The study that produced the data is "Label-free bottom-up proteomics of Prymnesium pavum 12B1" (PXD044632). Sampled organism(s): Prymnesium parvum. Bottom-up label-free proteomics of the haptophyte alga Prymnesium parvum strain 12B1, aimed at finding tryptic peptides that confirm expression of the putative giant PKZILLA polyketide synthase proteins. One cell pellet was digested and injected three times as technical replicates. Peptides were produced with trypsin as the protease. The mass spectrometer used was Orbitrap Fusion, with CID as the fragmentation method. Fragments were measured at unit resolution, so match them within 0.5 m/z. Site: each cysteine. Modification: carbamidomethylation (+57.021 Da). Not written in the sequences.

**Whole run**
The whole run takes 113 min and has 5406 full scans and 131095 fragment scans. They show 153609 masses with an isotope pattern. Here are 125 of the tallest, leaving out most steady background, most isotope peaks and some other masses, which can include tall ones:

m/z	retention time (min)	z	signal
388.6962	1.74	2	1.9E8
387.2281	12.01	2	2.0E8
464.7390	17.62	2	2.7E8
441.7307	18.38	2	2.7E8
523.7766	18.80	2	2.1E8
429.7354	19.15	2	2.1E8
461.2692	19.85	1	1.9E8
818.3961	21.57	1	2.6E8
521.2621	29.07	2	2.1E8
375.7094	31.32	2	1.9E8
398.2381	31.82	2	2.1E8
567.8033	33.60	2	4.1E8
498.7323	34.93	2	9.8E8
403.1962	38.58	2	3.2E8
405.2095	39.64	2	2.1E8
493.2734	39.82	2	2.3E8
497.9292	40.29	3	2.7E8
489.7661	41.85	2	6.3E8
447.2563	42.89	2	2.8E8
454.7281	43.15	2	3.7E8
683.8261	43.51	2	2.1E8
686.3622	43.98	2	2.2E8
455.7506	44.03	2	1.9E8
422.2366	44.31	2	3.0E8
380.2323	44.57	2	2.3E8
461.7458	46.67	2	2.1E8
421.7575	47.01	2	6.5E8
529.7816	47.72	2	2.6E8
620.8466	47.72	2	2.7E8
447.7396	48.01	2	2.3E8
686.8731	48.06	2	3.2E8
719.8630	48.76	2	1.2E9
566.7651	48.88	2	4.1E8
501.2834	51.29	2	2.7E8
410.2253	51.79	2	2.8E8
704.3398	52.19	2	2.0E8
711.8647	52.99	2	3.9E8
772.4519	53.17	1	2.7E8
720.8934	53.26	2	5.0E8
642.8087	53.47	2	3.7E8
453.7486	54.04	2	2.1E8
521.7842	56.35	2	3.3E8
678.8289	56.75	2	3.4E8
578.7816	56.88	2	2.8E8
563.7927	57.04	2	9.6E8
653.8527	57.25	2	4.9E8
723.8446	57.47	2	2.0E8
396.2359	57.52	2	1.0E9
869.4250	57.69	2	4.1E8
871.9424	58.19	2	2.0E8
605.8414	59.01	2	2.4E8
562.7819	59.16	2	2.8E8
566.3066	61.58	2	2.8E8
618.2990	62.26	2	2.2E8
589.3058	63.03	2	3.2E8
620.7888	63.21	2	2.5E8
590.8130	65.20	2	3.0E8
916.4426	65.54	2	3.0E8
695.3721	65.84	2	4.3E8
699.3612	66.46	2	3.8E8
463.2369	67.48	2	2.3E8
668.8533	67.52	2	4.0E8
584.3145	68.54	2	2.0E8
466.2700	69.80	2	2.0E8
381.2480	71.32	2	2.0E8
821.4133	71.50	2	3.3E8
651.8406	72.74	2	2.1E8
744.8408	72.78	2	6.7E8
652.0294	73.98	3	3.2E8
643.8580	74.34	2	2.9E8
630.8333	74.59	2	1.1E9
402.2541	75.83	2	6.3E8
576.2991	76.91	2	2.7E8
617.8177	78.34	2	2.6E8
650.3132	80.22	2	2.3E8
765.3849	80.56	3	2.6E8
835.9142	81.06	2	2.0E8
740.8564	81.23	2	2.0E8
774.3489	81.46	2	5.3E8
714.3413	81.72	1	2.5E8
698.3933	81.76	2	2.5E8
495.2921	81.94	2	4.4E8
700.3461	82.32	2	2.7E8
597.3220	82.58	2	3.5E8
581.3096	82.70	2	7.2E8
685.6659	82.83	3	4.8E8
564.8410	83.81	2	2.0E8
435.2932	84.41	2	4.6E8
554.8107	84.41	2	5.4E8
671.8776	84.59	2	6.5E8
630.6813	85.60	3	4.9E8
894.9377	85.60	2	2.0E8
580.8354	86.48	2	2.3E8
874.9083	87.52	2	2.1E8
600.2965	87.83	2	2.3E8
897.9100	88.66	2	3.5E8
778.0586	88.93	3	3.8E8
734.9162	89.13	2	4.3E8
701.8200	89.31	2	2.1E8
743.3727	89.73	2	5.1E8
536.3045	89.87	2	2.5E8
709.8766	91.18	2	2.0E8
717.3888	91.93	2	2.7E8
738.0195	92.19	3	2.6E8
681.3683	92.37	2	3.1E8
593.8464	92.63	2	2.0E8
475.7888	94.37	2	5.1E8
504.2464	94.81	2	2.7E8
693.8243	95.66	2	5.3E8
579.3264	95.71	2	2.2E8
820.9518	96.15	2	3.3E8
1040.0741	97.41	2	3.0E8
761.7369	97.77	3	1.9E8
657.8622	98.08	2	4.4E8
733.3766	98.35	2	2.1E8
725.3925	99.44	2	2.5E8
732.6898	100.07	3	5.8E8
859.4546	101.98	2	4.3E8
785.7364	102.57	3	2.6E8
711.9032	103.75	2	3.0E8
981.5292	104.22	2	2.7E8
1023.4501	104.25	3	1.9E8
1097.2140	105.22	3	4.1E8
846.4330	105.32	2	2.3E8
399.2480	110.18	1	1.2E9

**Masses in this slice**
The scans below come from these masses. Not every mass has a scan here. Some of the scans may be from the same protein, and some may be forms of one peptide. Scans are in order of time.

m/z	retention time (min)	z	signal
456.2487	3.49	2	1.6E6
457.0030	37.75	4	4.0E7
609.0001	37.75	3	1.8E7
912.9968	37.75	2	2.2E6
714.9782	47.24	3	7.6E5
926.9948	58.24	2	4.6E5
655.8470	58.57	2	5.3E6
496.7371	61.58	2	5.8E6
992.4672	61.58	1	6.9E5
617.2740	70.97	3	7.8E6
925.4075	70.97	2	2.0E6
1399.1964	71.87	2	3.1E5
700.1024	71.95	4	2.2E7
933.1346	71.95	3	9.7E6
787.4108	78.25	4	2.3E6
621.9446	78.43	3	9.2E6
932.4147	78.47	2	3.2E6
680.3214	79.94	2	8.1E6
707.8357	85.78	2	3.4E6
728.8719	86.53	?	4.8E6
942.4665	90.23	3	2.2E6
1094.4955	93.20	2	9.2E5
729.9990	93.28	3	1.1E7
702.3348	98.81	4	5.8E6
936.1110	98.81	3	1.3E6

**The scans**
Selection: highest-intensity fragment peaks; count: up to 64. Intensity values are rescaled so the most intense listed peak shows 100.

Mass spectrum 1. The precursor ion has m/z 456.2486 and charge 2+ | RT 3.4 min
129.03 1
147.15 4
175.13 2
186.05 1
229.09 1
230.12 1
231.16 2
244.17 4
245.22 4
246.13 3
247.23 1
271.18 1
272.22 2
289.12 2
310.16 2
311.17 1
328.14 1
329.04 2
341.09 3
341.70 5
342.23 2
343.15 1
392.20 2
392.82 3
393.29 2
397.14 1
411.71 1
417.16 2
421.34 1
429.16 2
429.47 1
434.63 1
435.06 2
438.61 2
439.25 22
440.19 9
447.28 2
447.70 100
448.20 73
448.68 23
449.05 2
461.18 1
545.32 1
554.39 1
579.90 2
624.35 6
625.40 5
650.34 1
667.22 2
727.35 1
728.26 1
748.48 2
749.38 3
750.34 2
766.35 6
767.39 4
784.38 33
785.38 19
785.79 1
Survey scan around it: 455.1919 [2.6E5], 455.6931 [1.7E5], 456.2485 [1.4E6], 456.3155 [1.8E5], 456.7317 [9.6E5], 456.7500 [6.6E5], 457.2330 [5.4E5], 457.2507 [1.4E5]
Assigned peaks: -
Hits: unknown

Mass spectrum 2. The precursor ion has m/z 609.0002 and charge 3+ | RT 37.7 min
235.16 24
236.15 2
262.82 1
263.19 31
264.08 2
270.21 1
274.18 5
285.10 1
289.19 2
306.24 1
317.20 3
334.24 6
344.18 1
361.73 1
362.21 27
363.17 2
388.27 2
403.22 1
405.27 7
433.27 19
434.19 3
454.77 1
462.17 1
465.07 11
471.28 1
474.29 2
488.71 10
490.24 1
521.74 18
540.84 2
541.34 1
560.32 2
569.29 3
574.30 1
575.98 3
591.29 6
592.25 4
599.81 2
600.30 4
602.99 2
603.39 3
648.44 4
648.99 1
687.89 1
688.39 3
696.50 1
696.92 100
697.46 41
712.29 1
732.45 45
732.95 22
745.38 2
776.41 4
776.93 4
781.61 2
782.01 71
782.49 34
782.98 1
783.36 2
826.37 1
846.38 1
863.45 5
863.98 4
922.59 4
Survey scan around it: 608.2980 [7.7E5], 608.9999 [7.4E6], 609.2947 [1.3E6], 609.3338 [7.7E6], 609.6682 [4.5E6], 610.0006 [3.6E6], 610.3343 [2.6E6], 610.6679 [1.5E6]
Assigned peaks: {"235.16": "a2", "263.19": "b2", "274.18": "y2", "334.24": "a3", "362.21": "b3", "363.17": "b3 13C", "405.27": "a4", "433.27": "b4", "434.19": "b4 13C", "465.07": "y13^3", "488.71": "y14^3", "521.74": "y15^3", "569.29": "y10^2", "648.44": "y12^2", "688.39": "b7", "696.92": "y13^2", "732.45": "y14^2", "776.41": "b15^2", "782.01": "y15^2", "863.45": "y16^2", "922.59": "y8"}
Hits: {"VYVAPSASKPITHAEVR": 0.99}
From: Uncharacterized protein (AB1Y20_011375, A0AB34IPZ0)

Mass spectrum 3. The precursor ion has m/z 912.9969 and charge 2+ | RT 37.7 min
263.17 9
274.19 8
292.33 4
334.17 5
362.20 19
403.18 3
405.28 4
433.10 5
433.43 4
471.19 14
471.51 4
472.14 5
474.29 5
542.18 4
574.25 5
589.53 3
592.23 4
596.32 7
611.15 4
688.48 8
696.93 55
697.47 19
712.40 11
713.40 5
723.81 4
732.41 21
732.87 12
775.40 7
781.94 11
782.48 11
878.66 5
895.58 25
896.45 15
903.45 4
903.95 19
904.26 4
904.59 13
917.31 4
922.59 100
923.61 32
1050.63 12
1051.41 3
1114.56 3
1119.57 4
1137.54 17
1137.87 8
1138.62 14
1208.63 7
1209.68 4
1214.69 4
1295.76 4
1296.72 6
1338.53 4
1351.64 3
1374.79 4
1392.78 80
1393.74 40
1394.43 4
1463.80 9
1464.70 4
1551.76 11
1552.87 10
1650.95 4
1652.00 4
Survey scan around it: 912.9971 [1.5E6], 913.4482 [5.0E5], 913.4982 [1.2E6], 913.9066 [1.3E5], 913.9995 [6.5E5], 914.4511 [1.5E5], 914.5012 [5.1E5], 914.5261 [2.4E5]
The same neutral mass as scan 2, in a different charge state and at about the same time. Shared peaks include that scan's b2, b3, b7, y2, y8, y13^2, y14^2 and y15^2.
Assigned peaks: {"263.17": "b2", "274.19": "y2", "334.17": "a3", "362.20": "b3", "403.18": "y3", "405.28": "a4", "474.29": "y4", "688.48": "b7", "696.93": "y13^2", "712.40": "y6", "713.40": "y6 13C", "732.41": "y14^2", "775.40": "b8", "781.94": "y15^2", "903.45": "b9", "903.95": "precursor-18^2", "922.59": "y8", "923.61": "y8 13C", "1050.63": "y9", "1119.57": "y10-18", "1137.54": "y10", "1208.63": "y11", "1209.68": "y11 13C", "1214.69": "b12", "1295.76": "y12", "1351.64": "b13", "1374.79": "y13-18", "1392.78": "y13", "1393.74": "y13 13C", "1463.80": "y14", "1464.70": "y14 13C", "1551.76": "b15", "1552.87": "b15 13C", "1650.95": "b16", "1652.00": "b16 13C"}
Hits: {"VYVAPSASKPITHAEVR": 0.99}
From: Uncharacterized protein (AB1Y20_011375, A0AB34IPZ0)

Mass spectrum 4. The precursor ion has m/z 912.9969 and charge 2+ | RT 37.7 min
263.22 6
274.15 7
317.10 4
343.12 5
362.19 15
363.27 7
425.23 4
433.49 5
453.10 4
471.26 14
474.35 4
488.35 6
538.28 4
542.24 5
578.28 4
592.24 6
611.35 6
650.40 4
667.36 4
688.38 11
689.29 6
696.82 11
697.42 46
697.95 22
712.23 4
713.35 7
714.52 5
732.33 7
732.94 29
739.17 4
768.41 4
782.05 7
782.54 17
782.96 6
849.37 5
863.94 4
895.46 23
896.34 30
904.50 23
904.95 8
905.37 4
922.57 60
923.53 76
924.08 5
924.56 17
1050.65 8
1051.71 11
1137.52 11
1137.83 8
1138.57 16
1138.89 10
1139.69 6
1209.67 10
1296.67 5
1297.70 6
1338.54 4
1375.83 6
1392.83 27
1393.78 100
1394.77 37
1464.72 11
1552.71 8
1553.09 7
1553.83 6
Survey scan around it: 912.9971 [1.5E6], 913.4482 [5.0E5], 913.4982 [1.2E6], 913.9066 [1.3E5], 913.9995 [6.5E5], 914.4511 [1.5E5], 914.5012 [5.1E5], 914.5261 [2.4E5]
Same precursor as scan 3 and at about the same time. Recurring here: scan 3's y4, y8, y9, y10, y13, y13^2, y14^2 and y15^2.
Assigned peaks: {"263.22": "b2", "274.15": "y2", "362.19": "b3", "474.35": "y4", "611.35": "y5", "688.38": "b7", "689.29": "b7 13C", "696.82": "y13^2", "732.33": "y14^2", "782.05": "y15^2", "922.57": "y8", "1050.65": "y9", "1137.52": "y10", "1375.83": "y13-17", "1392.83": "y13"}
Hits: {"VYVAPSASKPITHAEVR": 0.99}
From: Uncharacterized protein (AB1Y20_011375, A0AB34IPZ0)

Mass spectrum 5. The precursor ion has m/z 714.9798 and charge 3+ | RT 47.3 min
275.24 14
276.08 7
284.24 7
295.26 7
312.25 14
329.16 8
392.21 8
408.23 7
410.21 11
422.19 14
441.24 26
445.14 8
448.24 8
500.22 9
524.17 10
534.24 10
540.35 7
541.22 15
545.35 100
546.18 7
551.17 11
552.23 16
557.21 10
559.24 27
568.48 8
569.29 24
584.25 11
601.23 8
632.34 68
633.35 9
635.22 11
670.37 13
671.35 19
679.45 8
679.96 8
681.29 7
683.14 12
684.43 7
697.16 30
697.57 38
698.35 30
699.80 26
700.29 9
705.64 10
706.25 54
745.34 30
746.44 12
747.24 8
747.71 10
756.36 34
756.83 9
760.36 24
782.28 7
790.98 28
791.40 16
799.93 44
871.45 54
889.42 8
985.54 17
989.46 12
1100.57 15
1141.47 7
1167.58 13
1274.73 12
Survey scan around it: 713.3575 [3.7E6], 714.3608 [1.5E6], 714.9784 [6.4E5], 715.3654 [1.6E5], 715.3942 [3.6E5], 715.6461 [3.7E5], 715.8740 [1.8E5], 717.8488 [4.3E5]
Assigned peaks: {"448.24": "y4", "545.35": "y5", "546.18": "y5 13C", "632.34": "y6", "633.35": "y6 13C", "635.22": "b12^2", "699.80": "b13^2", "745.34": "y7", "746.44": "y7 13C", "756.36": "b14^2", "760.36": "y14^2", "790.98": "b15-18^2", "799.93": "b15^2", "989.46": "y9"}
Hits: {"FANGHPDNETADELSPGDTR": 0.90}
From: DNA-directed RNA polymerase subunit (AB1Y20_020353, A0AB34JXD5)

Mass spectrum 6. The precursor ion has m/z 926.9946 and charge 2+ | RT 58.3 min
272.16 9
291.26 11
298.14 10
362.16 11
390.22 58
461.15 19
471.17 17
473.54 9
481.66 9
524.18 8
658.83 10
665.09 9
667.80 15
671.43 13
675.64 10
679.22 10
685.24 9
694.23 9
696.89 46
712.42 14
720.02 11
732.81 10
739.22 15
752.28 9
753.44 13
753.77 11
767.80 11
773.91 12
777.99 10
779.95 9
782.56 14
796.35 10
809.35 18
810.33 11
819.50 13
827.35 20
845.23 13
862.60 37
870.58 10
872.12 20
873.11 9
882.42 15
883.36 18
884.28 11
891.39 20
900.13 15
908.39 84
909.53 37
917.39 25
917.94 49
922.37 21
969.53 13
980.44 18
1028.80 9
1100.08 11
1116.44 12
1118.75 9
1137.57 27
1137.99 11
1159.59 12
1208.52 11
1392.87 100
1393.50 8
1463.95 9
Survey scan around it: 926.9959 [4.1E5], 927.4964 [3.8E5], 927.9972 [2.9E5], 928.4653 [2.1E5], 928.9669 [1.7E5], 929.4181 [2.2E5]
Against scan 3, the neutral mass is about 28.00 Da heavier. Recurring here: that scan's y6, y8, y10, y11, y13, y13^2 and y14. Moved by the same mass: scan 3's b2 to 291.26, b3 to 390.22.
Assigned peaks: {"291.26": "b2", "362.16": "a3", "390.22": "b3", "461.15": "b4", "696.89": "y13^2", "712.42": "y6", "917.94": "precursor-18^2", "922.37": "y8", "1137.57": "y10", "1208.52": "y11", "1392.87": "y13", "1463.95": "y14"}
Hits: {"[Formyl]-VYVAPSASKPITHAEVR": 0.80}
From: Uncharacterized protein (AB1Y20_011375, A0AB34IPZ0), if the peptide is right

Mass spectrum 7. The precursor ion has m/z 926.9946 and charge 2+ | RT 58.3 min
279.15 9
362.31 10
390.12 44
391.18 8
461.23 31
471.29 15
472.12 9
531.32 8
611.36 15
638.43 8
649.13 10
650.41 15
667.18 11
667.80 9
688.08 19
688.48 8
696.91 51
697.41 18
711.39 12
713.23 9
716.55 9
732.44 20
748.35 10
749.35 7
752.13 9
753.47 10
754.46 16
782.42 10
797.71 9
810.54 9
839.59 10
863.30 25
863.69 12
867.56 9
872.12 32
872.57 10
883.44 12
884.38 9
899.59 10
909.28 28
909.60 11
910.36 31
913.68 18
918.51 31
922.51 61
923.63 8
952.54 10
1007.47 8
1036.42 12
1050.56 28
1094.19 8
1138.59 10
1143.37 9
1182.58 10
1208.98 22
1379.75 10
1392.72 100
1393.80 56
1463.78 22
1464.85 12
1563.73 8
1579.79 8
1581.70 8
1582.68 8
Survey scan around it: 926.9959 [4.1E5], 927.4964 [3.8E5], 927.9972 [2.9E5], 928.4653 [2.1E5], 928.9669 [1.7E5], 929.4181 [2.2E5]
Relative to scan 3, this peptide measures about 28.00 Da heavier. Recurring here: scan 3's y8, y9, y13, y13^2, y14 and y14^2. Shifted by that mass: scan 3's b3 to 390.12, b13 to 1379.75, b15 to 1579.79.
Assigned peaks: {"362.31": "a3", "390.12": "b3", "391.18": "b3 13C", "461.23": "b4", "611.36": "y5", "696.91": "y13^2", "732.44": "y14^2", "863.69": "y16^2", "922.51": "y8", "923.63": "y8 13C", "1050.56": "y9", "1379.75": "b13", "1392.72": "y13", "1393.80": "y13 13C", "1463.78": "y14", "1464.85": "y14 13C", "1579.79": "b15"}
Hits: {"[Formyl]-VYVAPSASKPITHAEVR": 0.90}
From: Uncharacterized protein (AB1Y20_011375, A0AB34IPZ0)

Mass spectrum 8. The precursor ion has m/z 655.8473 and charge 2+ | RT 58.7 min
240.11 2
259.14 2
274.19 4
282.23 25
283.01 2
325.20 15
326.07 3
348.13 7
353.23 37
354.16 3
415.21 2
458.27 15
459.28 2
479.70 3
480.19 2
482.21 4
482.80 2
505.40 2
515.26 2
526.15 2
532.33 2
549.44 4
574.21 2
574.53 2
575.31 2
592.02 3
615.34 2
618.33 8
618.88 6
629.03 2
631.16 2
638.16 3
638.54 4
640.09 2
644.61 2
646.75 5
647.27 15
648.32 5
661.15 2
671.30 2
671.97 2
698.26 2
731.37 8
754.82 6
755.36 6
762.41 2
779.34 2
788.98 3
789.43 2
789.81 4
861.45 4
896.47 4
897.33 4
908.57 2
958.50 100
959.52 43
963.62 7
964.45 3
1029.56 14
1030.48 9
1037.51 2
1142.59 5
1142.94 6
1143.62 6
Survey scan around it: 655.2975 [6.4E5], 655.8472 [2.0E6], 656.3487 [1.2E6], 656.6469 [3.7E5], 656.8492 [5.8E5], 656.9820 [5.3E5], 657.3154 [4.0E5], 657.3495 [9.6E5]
Assigned peaks: {"274.19": "y2", "282.23": "b3", "325.20": "a4", "353.23": "b4", "354.16": "b4 13C", "532.33": "y4", "549.44": "b6", "762.41": "y6", "861.45": "y7", "958.50": "y8", "959.52": "y8 13C", "1029.56": "y9", "1030.48": "y9 13C", "1037.51": "b10", "1142.59": "y10"}
Hits: {"PALAPVTEEEVR": 0.99}
From: Uncharacterized protein (AB1Y20_011375, A0AB34IPZ0)

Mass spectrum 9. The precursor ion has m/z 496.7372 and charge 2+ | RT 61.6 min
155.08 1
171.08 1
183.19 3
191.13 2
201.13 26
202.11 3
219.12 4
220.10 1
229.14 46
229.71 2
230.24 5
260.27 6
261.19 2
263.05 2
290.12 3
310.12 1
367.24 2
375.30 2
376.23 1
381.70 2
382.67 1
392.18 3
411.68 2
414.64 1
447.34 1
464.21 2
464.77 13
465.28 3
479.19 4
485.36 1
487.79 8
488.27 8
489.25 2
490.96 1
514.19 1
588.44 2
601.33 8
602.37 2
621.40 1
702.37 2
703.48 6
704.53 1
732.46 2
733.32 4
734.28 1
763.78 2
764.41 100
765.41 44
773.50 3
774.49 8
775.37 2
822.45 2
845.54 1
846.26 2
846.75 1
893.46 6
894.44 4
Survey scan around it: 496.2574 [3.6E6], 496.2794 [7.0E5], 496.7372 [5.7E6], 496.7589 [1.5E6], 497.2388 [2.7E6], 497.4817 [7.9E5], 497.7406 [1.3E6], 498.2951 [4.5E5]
Assigned peaks: {"201.13": "a2", "229.14": "b2", "367.24": "y3", "392.18": "b3", "479.19": "b4", "487.79": "precursor-18^2", "601.33": "y5", "602.37": "y5 13C", "764.41": "y6", "765.41": "y6 13C", "893.46": "y7", "894.44": "y7 13C"}
Hits: {"VEYSFGYK": 0.99}
From: Uncharacterized protein (AB1Y20_011375, A0AB34IPZ0)

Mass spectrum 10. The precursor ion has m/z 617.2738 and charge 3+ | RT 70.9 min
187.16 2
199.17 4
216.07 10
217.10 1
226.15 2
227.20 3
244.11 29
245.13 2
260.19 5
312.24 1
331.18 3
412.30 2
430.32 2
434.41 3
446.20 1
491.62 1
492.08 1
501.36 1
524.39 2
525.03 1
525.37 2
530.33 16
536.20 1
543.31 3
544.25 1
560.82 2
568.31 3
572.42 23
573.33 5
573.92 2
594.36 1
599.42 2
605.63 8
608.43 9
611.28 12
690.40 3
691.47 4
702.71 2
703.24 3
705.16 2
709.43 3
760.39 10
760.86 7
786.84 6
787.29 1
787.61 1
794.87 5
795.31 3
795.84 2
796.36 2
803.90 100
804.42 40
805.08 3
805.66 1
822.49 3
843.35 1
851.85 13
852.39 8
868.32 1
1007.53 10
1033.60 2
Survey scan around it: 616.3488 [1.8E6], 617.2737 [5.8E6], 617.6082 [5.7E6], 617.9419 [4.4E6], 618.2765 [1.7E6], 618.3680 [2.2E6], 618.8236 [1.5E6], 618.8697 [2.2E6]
Assigned peaks: {"216.07": "a2", "244.11": "b2", "260.19": "y2", "331.18": "b3", "434.41": "y7^2", "530.33": "y13-18^3", "611.28": "precursor-18^3", "702.71": "y11^2", "760.39": "y12^2", "786.84": "b13-18^2", "794.87": "y13-18^2", "803.90": "y13^2", "852.39": "b14^2"}
Hits: {"GWSDCVYDNHQVEIK": 0.99}
From: Uncharacterized protein (AB1Y20_011375, A0AB34IPZ0)

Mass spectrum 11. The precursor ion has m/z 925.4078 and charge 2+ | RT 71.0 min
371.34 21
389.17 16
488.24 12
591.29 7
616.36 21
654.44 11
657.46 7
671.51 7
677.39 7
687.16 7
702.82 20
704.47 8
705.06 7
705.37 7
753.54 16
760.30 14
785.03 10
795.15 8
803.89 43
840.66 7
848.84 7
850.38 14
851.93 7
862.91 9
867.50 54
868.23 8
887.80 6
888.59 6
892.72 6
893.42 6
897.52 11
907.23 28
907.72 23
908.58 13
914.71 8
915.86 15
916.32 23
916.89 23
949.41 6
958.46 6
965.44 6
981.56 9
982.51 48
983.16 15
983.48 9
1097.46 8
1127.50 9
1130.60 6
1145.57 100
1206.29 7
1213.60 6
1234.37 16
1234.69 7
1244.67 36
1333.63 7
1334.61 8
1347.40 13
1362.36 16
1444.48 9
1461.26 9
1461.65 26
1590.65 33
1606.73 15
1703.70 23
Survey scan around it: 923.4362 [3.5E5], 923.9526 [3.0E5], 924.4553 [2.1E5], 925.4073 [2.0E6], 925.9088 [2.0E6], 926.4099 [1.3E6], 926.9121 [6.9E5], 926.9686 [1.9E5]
The same neutral mass as scan 10, in a different charge state and at about the same time. Shared peaks include that scan's y11^2, y12^2 and y13^2.
Assigned peaks: {"389.17": "y3", "488.24": "y4", "616.36": "y5", "677.39": "a6", "687.16": "b6-18", "702.82": "y11^2", "753.54": "y6", "760.30": "y12^2", "803.89": "y13^2", "850.38": "b7-18", "867.50": "y7", "868.23": "b7", "916.32": "precursor-18^2", "982.51": "y8", "1097.46": "b9", "1127.50": "y9-18", "1145.57": "y9", "1234.37": "b10", "1244.67": "y10", "1334.61": "a11", "1444.48": "b12-17", "1461.65": "b12", "1590.65": "b13", "1606.73": "y13", "1703.70": "b14"}
Hits: {"GWSDCVYDNHQVEIK": 0.99}
From: Uncharacterized protein (AB1Y20_011375, A0AB34IPZ0)

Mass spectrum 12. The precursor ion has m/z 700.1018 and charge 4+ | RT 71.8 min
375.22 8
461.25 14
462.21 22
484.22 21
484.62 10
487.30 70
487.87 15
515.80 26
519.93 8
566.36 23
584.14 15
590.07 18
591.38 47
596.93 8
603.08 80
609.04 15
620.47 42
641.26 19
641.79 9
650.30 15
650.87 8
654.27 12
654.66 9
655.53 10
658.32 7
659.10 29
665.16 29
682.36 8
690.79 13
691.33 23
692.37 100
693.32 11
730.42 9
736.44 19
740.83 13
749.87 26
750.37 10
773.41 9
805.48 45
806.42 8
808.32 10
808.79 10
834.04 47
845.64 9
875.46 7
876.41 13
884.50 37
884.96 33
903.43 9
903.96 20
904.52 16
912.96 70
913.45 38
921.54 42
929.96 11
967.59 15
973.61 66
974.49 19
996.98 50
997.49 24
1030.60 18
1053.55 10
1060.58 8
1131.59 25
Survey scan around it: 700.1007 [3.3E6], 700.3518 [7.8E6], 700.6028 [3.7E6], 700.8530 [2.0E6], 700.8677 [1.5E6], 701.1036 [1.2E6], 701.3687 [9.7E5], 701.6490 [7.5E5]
Assigned peaks: {"375.22": "y3", "461.25": "b8^2", "462.21": "y4", "487.30": "y9^2", "515.80": "y10^2", "566.36": "y11^2", "591.38": "y5", "650.30": "y13^2", "692.37": "y6", "693.32": "y6 13C", "805.48": "y7", "806.42": "y7 13C", "834.04": "b15^2", "875.46": "b16-18^2", "876.41": "y8", "884.50": "b16^2", "903.96": "b17-18^2", "912.96": "b17^2", "921.54": "b8", "973.61": "y9", "974.49": "y9 13C", "996.98": "b19^2", "1030.60": "y10", "1053.55": "b20^2", "1131.59": "y11"}
Hits: {"IFLHHSSVPYTESPATGPAITESEVK": 0.99}
From: Uncharacterized protein (AB1Y20_011375, A0AB34IPZ0)

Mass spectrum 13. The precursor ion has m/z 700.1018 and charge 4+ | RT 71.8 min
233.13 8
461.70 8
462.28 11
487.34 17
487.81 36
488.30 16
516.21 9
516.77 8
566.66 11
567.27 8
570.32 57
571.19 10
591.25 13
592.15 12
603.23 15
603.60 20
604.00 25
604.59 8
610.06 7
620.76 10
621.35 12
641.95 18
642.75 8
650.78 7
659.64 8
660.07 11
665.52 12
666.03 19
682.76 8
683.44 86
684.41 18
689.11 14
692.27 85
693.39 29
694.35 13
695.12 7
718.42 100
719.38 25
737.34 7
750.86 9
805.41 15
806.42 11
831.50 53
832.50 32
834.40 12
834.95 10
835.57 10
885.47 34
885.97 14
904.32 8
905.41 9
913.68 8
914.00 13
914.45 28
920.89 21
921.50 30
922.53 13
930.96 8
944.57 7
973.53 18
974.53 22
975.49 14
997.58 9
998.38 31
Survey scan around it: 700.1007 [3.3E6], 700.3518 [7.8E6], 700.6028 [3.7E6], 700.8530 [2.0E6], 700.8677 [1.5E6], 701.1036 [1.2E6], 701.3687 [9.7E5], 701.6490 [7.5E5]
The same precursor as scan 12 and at about the same time. The peaks in common include scan 12's b8, y4, y5, y6, y7, y9, y9^2 and y13^2.
Assigned peaks: {"233.13": "a2", "462.28": "y4", "487.34": "y9^2", "591.25": "y5", "650.78": "y13^2", "692.27": "y6", "693.39": "y6 13C", "805.41": "y7", "921.50": "b8", "922.53": "b8 13C", "973.53": "y9"}
Hits: {"IFLHHSSVPYTESPATGPAITESEVK": 0.90}
From: Uncharacterized protein (AB1Y20_011375, A0AB34IPZ0)

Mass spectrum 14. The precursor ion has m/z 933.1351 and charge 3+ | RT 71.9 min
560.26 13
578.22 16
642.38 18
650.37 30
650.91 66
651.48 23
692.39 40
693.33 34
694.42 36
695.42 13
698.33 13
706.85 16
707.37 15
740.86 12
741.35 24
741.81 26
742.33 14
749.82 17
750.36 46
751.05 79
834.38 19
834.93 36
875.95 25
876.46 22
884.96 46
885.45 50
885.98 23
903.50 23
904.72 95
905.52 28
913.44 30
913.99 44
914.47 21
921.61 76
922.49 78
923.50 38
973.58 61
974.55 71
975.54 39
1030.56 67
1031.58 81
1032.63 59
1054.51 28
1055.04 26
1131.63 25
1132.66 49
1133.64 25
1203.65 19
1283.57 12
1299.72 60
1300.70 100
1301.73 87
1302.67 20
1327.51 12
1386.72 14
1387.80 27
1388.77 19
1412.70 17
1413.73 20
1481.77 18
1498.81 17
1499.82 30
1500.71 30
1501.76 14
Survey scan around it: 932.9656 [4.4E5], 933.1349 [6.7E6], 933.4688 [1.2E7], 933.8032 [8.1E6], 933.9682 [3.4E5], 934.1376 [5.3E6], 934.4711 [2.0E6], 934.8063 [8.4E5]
Same neutral mass as scan 12, in a different charge state and at about the same time. Shared peaks include scan 12's b15^2, b17^2, y6, y8, y9, y10, y11 and y13^2.
Assigned peaks: {"650.37": "y13^2", "692.39": "y6", "706.85": "b12^2", "740.86": "b13-18^2", "750.36": "b13^2", "834.38": "b15^2", "876.46": "y8", "903.50": "b8-18", "913.44": "b17^2", "921.61": "b8", "973.58": "y9", "1030.56": "y10", "1131.63": "y11", "1299.72": "y13", "1386.72": "y14", "1498.81": "b13"}
Hits: {"IFLHHSSVPYTESPATGPAITESEVK": 0.90}
From: Uncharacterized protein (AB1Y20_011375, A0AB34IPZ0)

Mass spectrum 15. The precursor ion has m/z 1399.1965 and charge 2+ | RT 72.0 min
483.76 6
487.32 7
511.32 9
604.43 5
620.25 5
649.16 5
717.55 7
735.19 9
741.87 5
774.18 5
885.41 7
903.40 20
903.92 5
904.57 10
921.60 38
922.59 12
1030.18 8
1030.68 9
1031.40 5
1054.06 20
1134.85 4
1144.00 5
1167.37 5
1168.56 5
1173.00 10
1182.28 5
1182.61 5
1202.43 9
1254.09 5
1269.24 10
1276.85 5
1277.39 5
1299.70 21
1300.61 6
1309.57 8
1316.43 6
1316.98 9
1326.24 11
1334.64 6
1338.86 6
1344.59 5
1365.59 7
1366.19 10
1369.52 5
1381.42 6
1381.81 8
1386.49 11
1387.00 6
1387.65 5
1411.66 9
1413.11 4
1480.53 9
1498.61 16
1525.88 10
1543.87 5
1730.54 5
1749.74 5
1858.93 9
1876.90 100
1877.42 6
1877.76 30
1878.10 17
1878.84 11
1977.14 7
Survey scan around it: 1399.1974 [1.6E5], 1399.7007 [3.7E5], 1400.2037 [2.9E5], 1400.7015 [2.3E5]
The same neutral mass as scan 14, in a different charge state and at about the same time. Recurring here: scan 14's b8, b13, y10, y13 and y14.
Assigned peaks: {"511.32": "b4", "620.25": "a5", "717.55": "b6-18", "735.19": "b6", "903.40": "b8-18", "921.60": "b8", "922.59": "b8 13C", "1030.68": "y10", "1144.00": "y22^2", "1202.43": "y12", "1269.24": "y24^2", "1299.70": "y13", "1300.61": "y13 13C", "1326.24": "b25^2", "1369.52": "y14-17", "1386.49": "y14", "1411.66": "b12", "1480.53": "b13-18", "1498.61": "b13", "1749.74": "b16-18", "1858.93": "y18-18", "1876.90": "y18"}
Hits: {"IFLHHSSVPYTESPATGPAITESEVK": 0.90}
From: Uncharacterized protein (AB1Y20_011375, A0AB34IPZ0)

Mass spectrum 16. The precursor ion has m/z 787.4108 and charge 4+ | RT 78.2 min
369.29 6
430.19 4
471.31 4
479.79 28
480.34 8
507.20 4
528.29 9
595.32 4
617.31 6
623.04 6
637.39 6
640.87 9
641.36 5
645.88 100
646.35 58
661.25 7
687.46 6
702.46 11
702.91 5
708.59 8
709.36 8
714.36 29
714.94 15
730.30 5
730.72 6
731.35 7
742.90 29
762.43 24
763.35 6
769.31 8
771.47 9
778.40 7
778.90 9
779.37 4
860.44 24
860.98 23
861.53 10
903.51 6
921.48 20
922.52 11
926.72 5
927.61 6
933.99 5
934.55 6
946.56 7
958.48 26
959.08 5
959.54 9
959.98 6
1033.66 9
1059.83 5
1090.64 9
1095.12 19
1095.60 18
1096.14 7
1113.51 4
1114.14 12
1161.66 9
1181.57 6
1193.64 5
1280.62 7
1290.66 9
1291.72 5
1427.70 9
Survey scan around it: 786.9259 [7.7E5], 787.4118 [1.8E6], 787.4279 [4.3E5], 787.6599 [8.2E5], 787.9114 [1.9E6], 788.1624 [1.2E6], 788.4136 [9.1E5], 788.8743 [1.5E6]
Assigned peaks: {"479.79": "y8^2", "640.87": "b11^2", "661.25": "y5", "714.36": "b12^2", "742.90": "y20^3", "762.43": "y6", "860.44": "y16^2", "903.51": "b8-18", "921.48": "b8", "922.52": "b8 13C", "933.99": "y17^2", "958.48": "y8", "1095.12": "b20^2", "1113.51": "y20^2", "1181.57": "b10", "1280.62": "b11", "1427.70": "b12"}
Hits: {"IFLHHSSVPYVM[Oxidation]PPSKPALAPVTEEEVR": 0.90}
From: Uncharacterized protein (AB1Y20_011375, A0AB34IPZ0)

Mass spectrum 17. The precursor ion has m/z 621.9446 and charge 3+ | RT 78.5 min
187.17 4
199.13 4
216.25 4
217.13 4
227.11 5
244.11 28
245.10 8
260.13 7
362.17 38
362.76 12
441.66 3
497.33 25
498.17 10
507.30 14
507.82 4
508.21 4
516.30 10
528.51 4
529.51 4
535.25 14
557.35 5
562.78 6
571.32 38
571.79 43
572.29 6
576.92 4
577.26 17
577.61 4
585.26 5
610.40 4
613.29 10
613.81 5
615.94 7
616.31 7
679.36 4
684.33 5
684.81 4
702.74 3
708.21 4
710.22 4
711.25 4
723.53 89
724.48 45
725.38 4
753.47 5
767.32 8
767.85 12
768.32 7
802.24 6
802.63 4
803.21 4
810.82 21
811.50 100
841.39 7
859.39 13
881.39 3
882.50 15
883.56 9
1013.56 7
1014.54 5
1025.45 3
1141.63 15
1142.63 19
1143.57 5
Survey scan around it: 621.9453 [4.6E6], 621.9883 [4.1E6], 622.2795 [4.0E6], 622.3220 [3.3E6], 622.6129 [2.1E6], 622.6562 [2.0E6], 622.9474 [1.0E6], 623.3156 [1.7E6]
Assigned peaks: {"216.25": "a2", "244.11": "b2", "260.13": "y2", "535.25": "y13-18^3 or y13-17^3", "571.32": "y9-18^2", "613.29": "y5-17", "767.85": "y12^2", "810.82": "y13^2", "859.39": "b14^2", "881.39": "y7", "1141.63": "y9-18", "1142.63": "y9-17", "1143.57": "y9-17 13C"}
Hits: {"GWSDCVYDNHQIELK": 0.90}
From: Uncharacterized protein (AB1Y20_011375, A0AB34IPZ0)

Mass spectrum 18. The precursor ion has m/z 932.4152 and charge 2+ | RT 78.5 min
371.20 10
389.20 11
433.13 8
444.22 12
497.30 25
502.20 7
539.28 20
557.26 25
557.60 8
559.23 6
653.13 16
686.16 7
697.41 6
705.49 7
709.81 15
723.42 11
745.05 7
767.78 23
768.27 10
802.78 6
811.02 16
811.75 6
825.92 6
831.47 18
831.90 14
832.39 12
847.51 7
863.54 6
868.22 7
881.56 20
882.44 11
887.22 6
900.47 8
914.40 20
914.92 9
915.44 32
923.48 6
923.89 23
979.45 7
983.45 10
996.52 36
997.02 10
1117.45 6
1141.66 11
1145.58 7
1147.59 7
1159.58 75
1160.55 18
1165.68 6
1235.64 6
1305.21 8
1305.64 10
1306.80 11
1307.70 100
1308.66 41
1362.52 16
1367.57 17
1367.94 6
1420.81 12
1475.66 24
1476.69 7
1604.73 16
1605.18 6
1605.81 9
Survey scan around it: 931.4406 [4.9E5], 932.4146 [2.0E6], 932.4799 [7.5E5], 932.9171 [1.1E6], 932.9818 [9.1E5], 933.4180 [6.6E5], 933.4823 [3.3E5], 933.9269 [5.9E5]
Assigned peaks: {"371.20": "y3-18", "389.20": "y3", "705.49": "b6", "709.81": "y11^2", "811.02": "y13^2", "863.54": "y7-18", "881.56": "y7", "882.44": "y7 13C", "923.48": "precursor-18^2", "979.45": "y8-17", "983.45": "b8", "996.52": "y8", "1141.66": "y9-18", "1159.58": "y9", "1160.55": "y9 13C", "1362.52": "b11", "1475.66": "b12", "1476.69": "b12 13C", "1604.73": "b13"}
Hits: {"GWSDCVYDNHQIELK": 0.99}
From: Uncharacterized protein (AB1Y20_011375, A0AB34IPZ0)

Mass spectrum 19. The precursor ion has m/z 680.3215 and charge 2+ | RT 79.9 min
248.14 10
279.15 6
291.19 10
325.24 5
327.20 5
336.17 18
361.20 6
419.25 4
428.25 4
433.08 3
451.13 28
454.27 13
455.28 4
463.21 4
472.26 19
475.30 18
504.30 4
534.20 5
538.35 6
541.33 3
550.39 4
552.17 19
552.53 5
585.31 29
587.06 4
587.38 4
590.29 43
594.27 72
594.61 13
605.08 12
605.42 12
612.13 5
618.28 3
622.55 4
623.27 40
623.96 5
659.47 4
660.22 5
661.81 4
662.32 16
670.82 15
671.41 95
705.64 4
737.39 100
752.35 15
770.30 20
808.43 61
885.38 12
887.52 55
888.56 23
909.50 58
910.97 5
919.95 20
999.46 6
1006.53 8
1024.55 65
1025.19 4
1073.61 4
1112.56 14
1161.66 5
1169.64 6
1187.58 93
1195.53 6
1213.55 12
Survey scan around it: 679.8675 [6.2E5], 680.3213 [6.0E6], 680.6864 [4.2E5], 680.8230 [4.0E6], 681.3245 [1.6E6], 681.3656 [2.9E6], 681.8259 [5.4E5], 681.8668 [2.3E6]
Assigned peaks: {"248.14": "y2", "336.17": "b3", "361.20": "y3", "451.13": "b4", "475.30": "y4", "534.20": "b5-18", "552.17": "b5", "585.31": "y10-18^2", "590.29": "y5", "594.27": "y10^2", "605.42": "b6-18", "623.27": "b6", "671.41": "precursor-18^2", "737.39": "y6", "752.35": "b7-18", "770.30": "b7", "808.43": "y7", "885.38": "b8", "909.50": "y8", "999.46": "b9", "1006.53": "y9-18", "1024.55": "y9", "1112.56": "b10", "1169.64": "y10-18", "1187.58": "y10", "1195.53": "b11-18", "1213.55": "b11"}
Hits: {"TAYDTAFDNLTK": 0.99}
From: MABP domain-containing protein (AB1Y20_007908, A0AB34IS77)

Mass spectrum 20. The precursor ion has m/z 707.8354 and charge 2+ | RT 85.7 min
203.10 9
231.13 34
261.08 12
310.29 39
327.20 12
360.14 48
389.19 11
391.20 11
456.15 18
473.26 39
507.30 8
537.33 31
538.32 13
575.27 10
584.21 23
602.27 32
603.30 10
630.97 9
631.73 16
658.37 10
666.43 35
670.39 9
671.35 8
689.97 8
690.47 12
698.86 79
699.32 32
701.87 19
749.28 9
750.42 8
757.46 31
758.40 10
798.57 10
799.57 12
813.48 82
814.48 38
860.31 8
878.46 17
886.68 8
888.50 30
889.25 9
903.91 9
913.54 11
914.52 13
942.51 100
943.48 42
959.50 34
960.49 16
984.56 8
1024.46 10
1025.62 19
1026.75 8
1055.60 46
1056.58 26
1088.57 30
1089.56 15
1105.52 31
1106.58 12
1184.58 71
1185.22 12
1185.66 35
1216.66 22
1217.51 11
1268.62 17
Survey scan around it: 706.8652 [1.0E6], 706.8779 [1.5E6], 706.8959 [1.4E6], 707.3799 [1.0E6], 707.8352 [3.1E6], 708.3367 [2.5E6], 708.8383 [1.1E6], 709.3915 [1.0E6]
Assigned peaks: {"261.08": "y3", "327.20": "b4", "360.14": "y4", "456.15": "b5", "507.30": "y5", "658.37": "b7", "670.39": "y6", "698.86": "precursor-18^2", "757.46": "y7", "758.40": "y7 13C", "888.50": "y8", "959.50": "y9", "960.49": "y9 13C", "1055.60": "b10", "1056.58": "b10 13C", "1088.57": "y10", "1089.56": "y10 13C", "1216.66": "y12", "1217.51": "y12 13C", "1268.62": "b13"}
Hits: {"PTGAEAMSYFVGGK": 0.99}
From: Uncharacterized protein (AB1Y20_011375, A0AB34IPZ0)

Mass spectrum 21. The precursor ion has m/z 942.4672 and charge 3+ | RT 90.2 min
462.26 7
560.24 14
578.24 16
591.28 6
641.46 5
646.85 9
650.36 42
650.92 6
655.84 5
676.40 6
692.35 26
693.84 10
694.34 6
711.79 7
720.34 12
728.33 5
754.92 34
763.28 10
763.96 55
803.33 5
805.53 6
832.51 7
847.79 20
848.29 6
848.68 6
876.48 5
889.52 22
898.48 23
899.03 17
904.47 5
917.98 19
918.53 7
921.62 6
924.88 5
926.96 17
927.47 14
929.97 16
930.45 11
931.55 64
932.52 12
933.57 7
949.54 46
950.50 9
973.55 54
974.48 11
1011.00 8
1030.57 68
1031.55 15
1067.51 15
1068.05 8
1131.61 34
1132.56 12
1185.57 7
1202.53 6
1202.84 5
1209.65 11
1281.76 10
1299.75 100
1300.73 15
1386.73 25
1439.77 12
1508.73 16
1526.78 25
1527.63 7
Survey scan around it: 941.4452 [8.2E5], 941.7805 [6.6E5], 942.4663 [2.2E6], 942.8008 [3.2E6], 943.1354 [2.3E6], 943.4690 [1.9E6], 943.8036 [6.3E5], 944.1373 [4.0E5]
Against scan 14, this peptide measures about 28.00 Da heavier. Recurring here: that scan's y6, y8, y9, y10, y11, y13, y13^2 and y14. Shifted by that mass, divided by the ion's charge: that scan's b8 to 949.54, b13 to 1526.78, b13^2 to 763.96, b17^2 to 926.96.
Assigned peaks: {"462.26": "y4", "591.28": "y5", "641.46": "y13-18^2", "650.36": "y13^2", "655.84": "b11^2", "676.40": "b5", "692.35": "y6", "693.84": "y14^2", "720.34": "b12^2", "754.92": "b13-18^2", "763.28": "b6 or y22^3", "763.96": "b13^2", "805.53": "y7", "832.51": "b7-18", "847.79": "b15^2", "876.48": "y8", "889.52": "b16-18^2 or y25-18^3", "898.48": "b16^2", "917.98": "b17-18^2", "921.62": "a8", "926.96": "b17^2", "929.97": "y18-18^2", "931.55": "b8-18", "932.52": "b8-18 13C", "949.54": "b8", "950.50": "b8 13C", "973.55": "y9", "974.48": "y9 13C", "1011.00": "b19^2", "1030.57": "y10", "1031.55": "y10 13C", "1067.51": "b20^2", "1131.61": "y11", "1132.56": "y11 13C", "1185.57": "y12-17", "1202.53": "y12", "1209.65": "b10", "1281.76": "b24-18^2 or y13-18", "1299.75": "y13", "1300.73": "y13 13C", "1386.73": "y14", "1439.77": "b12", "1508.73": "b13-18", "1526.78": "b13", "1527.63": "b13 13C"}
Hits: {"[Formyl]-IFLHHSSVPYTESPATGPAITESEVK": 0.80}
From: Uncharacterized protein (AB1Y20_011375, A0AB34IPZ0), if the peptide is right

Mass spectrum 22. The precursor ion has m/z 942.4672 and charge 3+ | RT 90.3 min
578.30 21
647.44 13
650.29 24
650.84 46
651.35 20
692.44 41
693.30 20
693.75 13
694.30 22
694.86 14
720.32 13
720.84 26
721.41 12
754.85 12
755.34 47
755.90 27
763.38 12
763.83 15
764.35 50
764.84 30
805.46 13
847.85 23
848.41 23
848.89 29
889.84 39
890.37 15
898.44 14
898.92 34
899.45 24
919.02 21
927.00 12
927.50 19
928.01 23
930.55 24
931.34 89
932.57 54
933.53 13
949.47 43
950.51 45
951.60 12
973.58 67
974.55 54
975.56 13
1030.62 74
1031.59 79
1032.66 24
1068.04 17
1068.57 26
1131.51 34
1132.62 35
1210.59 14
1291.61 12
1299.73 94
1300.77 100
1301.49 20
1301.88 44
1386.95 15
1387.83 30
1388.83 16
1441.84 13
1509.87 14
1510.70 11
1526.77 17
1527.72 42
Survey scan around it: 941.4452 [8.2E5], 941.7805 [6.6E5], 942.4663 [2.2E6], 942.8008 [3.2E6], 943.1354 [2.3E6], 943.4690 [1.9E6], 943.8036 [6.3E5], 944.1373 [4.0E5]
Assigned peaks: {"650.29": "y13^2", "692.44": "y6", "693.30": "y6 13C", "720.32": "b12^2", "763.38": "b6 or y22^3", "764.35": "b13^2", "805.46": "y7", "847.85": "b15^2", "898.92": "b16^2", "927.00": "b17^2", "949.47": "b8", "973.58": "y9", "1030.62": "y10", "1131.51": "y11", "1299.73": "y13", "1526.77": "b13"}
Hits: {"[Formyl]-IFLHHSSVPYTESPATGPAITESEVK": 0.35}
From: Uncharacterized protein (AB1Y20_011375, A0AB34IPZ0), if the peptide is right

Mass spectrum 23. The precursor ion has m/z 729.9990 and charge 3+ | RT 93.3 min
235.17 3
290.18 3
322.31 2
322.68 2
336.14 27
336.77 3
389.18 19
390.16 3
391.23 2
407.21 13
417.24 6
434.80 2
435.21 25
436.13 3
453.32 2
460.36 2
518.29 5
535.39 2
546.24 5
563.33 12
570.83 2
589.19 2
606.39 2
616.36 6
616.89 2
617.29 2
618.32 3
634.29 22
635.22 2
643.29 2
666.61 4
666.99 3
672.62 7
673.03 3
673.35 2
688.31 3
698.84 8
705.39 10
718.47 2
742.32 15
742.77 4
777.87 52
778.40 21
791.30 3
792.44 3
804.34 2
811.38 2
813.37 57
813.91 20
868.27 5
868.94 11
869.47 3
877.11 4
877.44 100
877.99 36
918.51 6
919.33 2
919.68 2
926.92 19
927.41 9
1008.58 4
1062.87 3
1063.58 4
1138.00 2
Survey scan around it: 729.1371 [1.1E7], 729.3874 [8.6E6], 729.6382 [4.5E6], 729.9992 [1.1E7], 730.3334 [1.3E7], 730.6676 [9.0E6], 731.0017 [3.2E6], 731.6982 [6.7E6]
Assigned peaks: {"336.14": "b3", "407.21": "a4", "417.24": "b4-18", "435.21": "b4", "436.13": "b4 13C", "546.24": "b5-17", "563.33": "b5", "616.36": "b6-18", "634.29": "b6", "635.22": "b6 13C", "688.31": "b7-17", "698.84": "y13^2", "705.39": "b7", "742.32": "y14^2", "777.87": "y15^2", "792.44": "b8", "811.38": "y7", "813.37": "y16^2", "877.44": "y17^2", "926.92": "y18^2", "1008.58": "y19^2"}
Hits: {"GDYVQAASNAASELYGYGHSK": 0.99}
From: Uncharacterized protein (AB1Y20_011375, A0AB34IPZ0)

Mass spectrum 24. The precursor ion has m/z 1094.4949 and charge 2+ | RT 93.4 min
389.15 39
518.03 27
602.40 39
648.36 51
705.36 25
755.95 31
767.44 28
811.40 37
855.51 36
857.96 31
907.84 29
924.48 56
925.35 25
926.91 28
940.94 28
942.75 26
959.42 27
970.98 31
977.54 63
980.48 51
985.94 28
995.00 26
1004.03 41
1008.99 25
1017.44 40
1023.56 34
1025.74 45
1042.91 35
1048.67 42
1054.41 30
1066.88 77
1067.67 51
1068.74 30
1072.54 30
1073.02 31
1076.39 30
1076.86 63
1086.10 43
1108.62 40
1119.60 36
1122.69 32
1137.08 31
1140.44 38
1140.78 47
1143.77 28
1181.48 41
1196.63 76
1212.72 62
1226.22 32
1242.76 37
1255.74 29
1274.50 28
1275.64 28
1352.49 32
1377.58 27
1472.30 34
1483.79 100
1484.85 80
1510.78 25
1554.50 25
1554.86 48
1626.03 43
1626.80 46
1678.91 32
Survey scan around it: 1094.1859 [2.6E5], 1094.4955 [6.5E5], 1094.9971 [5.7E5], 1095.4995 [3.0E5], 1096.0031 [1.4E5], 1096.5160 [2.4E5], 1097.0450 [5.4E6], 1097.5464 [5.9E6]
Same neutral mass as scan 23, in a different charge state and at about the same time. Shared peaks include scan 23's b7, y7 and y18^2.
Assigned peaks: {"648.36": "y6", "705.36": "b7", "811.40": "y7", "924.48": "y8", "925.35": "y8 13C", "926.91": "y18^2", "959.42": "b10-18", "977.54": "b10", "1048.67": "b11", "1140.78": "y10", "1377.58": "b14", "1483.79": "y14", "1484.85": "y14 13C", "1554.86": "y15", "1626.03": "y16"}
Hits: {"GDYVQAASNAASELYGYGHSK": 0.90}
From: Uncharacterized protein (AB1Y20_011375, A0AB34IPZ0)

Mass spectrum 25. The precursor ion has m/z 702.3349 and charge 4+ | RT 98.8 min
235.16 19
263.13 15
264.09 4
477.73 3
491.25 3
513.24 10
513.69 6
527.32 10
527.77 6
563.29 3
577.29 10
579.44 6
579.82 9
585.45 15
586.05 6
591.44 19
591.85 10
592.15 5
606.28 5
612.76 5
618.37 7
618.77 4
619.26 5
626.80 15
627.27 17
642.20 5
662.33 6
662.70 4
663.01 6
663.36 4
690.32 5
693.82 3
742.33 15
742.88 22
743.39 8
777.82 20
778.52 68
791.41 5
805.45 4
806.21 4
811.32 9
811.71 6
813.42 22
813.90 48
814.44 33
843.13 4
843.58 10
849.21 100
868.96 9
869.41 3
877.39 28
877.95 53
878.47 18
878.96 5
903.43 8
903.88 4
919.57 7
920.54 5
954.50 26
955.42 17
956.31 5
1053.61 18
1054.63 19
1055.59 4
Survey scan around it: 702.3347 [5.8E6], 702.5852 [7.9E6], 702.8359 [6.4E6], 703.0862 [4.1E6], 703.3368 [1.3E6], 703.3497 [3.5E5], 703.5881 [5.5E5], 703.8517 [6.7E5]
Relative to scan 23, the neutral mass is about 618.34 Da heavier. Shared peaks include scan 23's y14^2, y15^2 and y16^2. Shifted by that mass: that scan's b3 to 954.50 (b8 here).
Assigned peaks: {"235.16": "a2", "263.13": "b2", "491.25": "b4", "527.32": "b9^2 or y9^2", "585.45": "y17^3", "626.80": "b11^2", "742.33": "y14^2", "777.82": "y15^2", "791.41": "b7", "811.32": "y7 or y23^3", "813.42": "y16^2", "849.21": "y24^3", "877.39": "y17^2 or b17^2", "903.43": "y25^3", "954.50": "b8", "955.42": "b8 13C", "1053.61": "y9 or b9"}
Hits: {"VYLDKGDYVQAASNAASELYGYGHSK": 0.99}
From: Uncharacterized protein (AB1Y20_011375, A0AB34IPZ0)

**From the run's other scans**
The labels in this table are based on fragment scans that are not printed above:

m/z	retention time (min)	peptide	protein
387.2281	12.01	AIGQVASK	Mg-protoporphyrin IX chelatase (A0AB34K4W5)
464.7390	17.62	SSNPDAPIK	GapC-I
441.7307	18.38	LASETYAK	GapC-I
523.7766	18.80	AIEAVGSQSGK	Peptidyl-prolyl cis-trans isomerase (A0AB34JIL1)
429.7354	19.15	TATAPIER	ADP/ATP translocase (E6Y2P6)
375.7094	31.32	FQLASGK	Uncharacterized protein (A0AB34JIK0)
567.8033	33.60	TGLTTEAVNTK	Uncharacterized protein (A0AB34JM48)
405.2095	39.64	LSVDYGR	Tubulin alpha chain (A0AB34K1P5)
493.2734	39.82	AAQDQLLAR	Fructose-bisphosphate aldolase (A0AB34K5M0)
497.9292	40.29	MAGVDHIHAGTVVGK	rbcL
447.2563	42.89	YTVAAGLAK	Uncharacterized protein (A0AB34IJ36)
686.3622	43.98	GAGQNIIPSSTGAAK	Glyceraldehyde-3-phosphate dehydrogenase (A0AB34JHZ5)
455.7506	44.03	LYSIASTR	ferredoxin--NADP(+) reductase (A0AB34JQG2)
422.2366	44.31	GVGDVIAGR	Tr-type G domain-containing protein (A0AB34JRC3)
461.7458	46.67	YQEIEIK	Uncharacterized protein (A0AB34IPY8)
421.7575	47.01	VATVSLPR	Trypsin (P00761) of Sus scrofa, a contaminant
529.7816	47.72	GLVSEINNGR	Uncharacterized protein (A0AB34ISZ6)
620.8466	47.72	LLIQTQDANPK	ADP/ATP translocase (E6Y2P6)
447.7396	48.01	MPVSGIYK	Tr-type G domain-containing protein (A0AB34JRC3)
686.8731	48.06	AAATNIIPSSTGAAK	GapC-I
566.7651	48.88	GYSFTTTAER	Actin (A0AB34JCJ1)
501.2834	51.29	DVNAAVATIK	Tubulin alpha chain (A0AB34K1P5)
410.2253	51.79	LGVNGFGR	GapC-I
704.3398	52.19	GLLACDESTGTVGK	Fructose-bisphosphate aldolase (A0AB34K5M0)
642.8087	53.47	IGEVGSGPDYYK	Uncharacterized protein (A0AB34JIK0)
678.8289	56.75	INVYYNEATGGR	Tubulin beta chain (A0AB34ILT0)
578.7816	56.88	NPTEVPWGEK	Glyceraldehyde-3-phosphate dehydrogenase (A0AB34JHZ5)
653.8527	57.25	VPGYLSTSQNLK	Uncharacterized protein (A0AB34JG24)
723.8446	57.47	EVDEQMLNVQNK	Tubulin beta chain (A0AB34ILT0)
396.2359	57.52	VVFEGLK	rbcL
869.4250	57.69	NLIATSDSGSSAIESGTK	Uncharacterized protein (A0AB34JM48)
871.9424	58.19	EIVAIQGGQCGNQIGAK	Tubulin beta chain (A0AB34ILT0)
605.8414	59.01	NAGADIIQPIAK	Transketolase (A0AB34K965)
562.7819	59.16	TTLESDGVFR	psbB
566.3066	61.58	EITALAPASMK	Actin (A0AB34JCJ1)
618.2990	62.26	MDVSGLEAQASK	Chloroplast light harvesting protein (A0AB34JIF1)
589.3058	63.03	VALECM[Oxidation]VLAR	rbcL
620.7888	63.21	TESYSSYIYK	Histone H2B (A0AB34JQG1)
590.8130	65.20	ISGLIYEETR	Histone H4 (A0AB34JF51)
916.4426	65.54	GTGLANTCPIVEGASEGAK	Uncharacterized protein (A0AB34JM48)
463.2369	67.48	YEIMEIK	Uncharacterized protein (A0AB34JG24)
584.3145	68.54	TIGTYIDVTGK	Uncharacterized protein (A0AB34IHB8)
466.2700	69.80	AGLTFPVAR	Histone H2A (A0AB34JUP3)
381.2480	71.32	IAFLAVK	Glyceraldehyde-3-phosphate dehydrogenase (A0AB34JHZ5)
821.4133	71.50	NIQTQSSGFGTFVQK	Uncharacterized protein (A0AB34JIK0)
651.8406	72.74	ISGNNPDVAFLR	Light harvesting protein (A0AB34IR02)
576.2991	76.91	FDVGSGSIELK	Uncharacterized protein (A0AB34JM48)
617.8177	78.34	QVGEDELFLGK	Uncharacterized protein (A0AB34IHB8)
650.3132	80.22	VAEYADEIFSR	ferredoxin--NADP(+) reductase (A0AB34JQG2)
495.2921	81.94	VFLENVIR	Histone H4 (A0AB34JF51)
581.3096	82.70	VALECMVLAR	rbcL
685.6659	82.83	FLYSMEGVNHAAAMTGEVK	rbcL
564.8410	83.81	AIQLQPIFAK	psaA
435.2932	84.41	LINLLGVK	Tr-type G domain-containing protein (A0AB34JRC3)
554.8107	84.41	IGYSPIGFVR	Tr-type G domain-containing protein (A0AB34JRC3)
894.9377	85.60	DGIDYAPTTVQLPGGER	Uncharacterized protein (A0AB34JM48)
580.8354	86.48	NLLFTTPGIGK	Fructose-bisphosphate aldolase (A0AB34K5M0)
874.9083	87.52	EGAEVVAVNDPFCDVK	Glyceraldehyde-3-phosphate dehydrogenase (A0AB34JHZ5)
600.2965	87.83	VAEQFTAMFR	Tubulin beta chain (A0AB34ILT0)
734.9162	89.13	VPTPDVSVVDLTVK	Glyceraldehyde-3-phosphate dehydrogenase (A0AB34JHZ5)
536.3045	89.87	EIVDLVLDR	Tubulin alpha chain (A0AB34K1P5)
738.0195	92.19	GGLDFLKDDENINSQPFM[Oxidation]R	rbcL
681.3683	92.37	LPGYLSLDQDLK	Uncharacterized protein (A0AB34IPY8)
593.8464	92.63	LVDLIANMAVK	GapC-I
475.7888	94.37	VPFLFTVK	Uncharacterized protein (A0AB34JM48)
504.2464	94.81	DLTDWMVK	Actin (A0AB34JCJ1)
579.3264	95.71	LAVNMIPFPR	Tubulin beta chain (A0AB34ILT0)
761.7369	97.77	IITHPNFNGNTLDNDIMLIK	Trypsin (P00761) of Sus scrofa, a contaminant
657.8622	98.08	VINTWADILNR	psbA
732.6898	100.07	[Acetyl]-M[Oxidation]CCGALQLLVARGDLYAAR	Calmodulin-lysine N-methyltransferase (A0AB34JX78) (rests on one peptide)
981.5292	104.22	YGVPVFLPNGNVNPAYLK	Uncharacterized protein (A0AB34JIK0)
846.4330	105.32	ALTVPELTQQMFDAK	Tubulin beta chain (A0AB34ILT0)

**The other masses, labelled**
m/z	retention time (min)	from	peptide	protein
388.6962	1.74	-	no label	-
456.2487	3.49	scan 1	no label	-
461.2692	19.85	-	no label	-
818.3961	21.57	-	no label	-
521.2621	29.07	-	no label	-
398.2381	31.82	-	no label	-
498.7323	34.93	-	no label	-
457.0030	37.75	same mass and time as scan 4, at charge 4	VYVAPSASKPITHAEVR	Uncharacterized protein (A0AB34IPZ0)
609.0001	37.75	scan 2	VYVAPSASKPITHAEVR	Uncharacterized protein (A0AB34IPZ0)
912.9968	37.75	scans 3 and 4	VYVAPSASKPITHAEVR	Uncharacterized protein (A0AB34IPZ0)
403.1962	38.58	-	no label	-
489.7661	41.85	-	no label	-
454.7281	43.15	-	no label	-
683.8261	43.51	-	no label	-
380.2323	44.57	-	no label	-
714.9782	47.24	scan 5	FANGHPDNETADELSPGDTR	DNA-directed RNA polymerase subunit (A0AB34JXD5)
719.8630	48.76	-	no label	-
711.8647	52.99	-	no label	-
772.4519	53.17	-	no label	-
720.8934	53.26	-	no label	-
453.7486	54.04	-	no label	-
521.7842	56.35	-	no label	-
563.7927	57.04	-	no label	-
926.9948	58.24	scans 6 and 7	[Formyl]-VYVAPSASKPITHAEVR	Uncharacterized protein (A0AB34IPZ0)
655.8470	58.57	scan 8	PALAPVTEEEVR	Uncharacterized protein (A0AB34IPZ0)
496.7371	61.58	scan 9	VEYSFGYK	Uncharacterized protein (A0AB34IPZ0)
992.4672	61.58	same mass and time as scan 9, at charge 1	VEYSFGYK	Uncharacterized protein (A0AB34IPZ0)
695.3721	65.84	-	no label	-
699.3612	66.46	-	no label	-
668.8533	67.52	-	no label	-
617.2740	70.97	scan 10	GWSDCVYDNHQVEIK	Uncharacterized protein (A0AB34IPZ0)
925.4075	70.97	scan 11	GWSDCVYDNHQVEIK	Uncharacterized protein (A0AB34IPZ0)
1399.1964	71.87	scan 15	IFLHHSSVPYTESPATGPAITESEVK	Uncharacterized protein (A0AB34IPZ0)
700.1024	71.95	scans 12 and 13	IFLHHSSVPYTESPATGPAITESEVK	Uncharacterized protein (A0AB34IPZ0)
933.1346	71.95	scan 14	IFLHHSSVPYTESPATGPAITESEVK	Uncharacterized protein (A0AB34IPZ0)
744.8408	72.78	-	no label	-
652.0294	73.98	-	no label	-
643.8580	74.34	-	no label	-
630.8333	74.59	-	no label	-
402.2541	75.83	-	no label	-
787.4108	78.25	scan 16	IFLHHSSVPYVM[Oxidation]PPSKPALAPVTEEEVR	Uncharacterized protein (A0AB34IPZ0)
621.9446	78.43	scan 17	GWSDCVYDNHQIELK	Uncharacterized protein (A0AB34IPZ0)
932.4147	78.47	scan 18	GWSDCVYDNHQIELK	Uncharacterized protein (A0AB34IPZ0)
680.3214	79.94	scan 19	TAYDTAFDNLTK	MABP domain-containing protein (A0AB34IS77)
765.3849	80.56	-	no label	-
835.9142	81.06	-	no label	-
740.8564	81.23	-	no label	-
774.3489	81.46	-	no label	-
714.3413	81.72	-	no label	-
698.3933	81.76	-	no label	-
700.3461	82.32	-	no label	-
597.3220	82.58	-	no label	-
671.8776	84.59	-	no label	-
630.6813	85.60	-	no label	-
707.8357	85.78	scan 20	PTGAEAMSYFVGGK	Uncharacterized protein (A0AB34IPZ0)
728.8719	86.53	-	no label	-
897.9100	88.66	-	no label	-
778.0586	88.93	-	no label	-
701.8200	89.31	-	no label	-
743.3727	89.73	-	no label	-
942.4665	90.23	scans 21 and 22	[Formyl]-IFLHHSSVPYTESPATGPAITESEVK (uncertain)	Uncharacterized protein (A0AB34IPZ0), if the peptide is right
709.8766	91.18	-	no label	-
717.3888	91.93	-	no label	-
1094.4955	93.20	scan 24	GDYVQAASNAASELYGYGHSK	Uncharacterized protein (A0AB34IPZ0)
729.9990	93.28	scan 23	GDYVQAASNAASELYGYGHSK	Uncharacterized protein (A0AB34IPZ0)
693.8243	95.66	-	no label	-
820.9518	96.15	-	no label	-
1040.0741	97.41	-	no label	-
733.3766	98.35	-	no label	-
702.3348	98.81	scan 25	VYLDKGDYVQAASNAASELYGYGHSK	Uncharacterized protein (A0AB34IPZ0)
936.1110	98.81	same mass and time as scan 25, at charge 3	VYLDKGDYVQAASNAASELYGYGHSK	Uncharacterized protein (A0AB34IPZ0)
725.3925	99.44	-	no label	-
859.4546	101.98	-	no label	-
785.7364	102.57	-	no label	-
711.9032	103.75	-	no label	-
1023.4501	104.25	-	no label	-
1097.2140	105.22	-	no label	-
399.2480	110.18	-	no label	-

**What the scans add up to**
- Scans 2, 3, 4, 7, 8, 9, 10, 11, 12, 13, 14, 15, 16, 17, 18, 20, 23, 24 and 25: 10 peptides of Uncharacterized protein (AB1Y20_011375, A0AB34IPZ0). These scans cover residues 54-70, 195-202, 211-236, 252-277, 377-404, 492-506, 626-639 and 658-672 of its 722 residues. Scans 6, 21 and 22 may belong here too.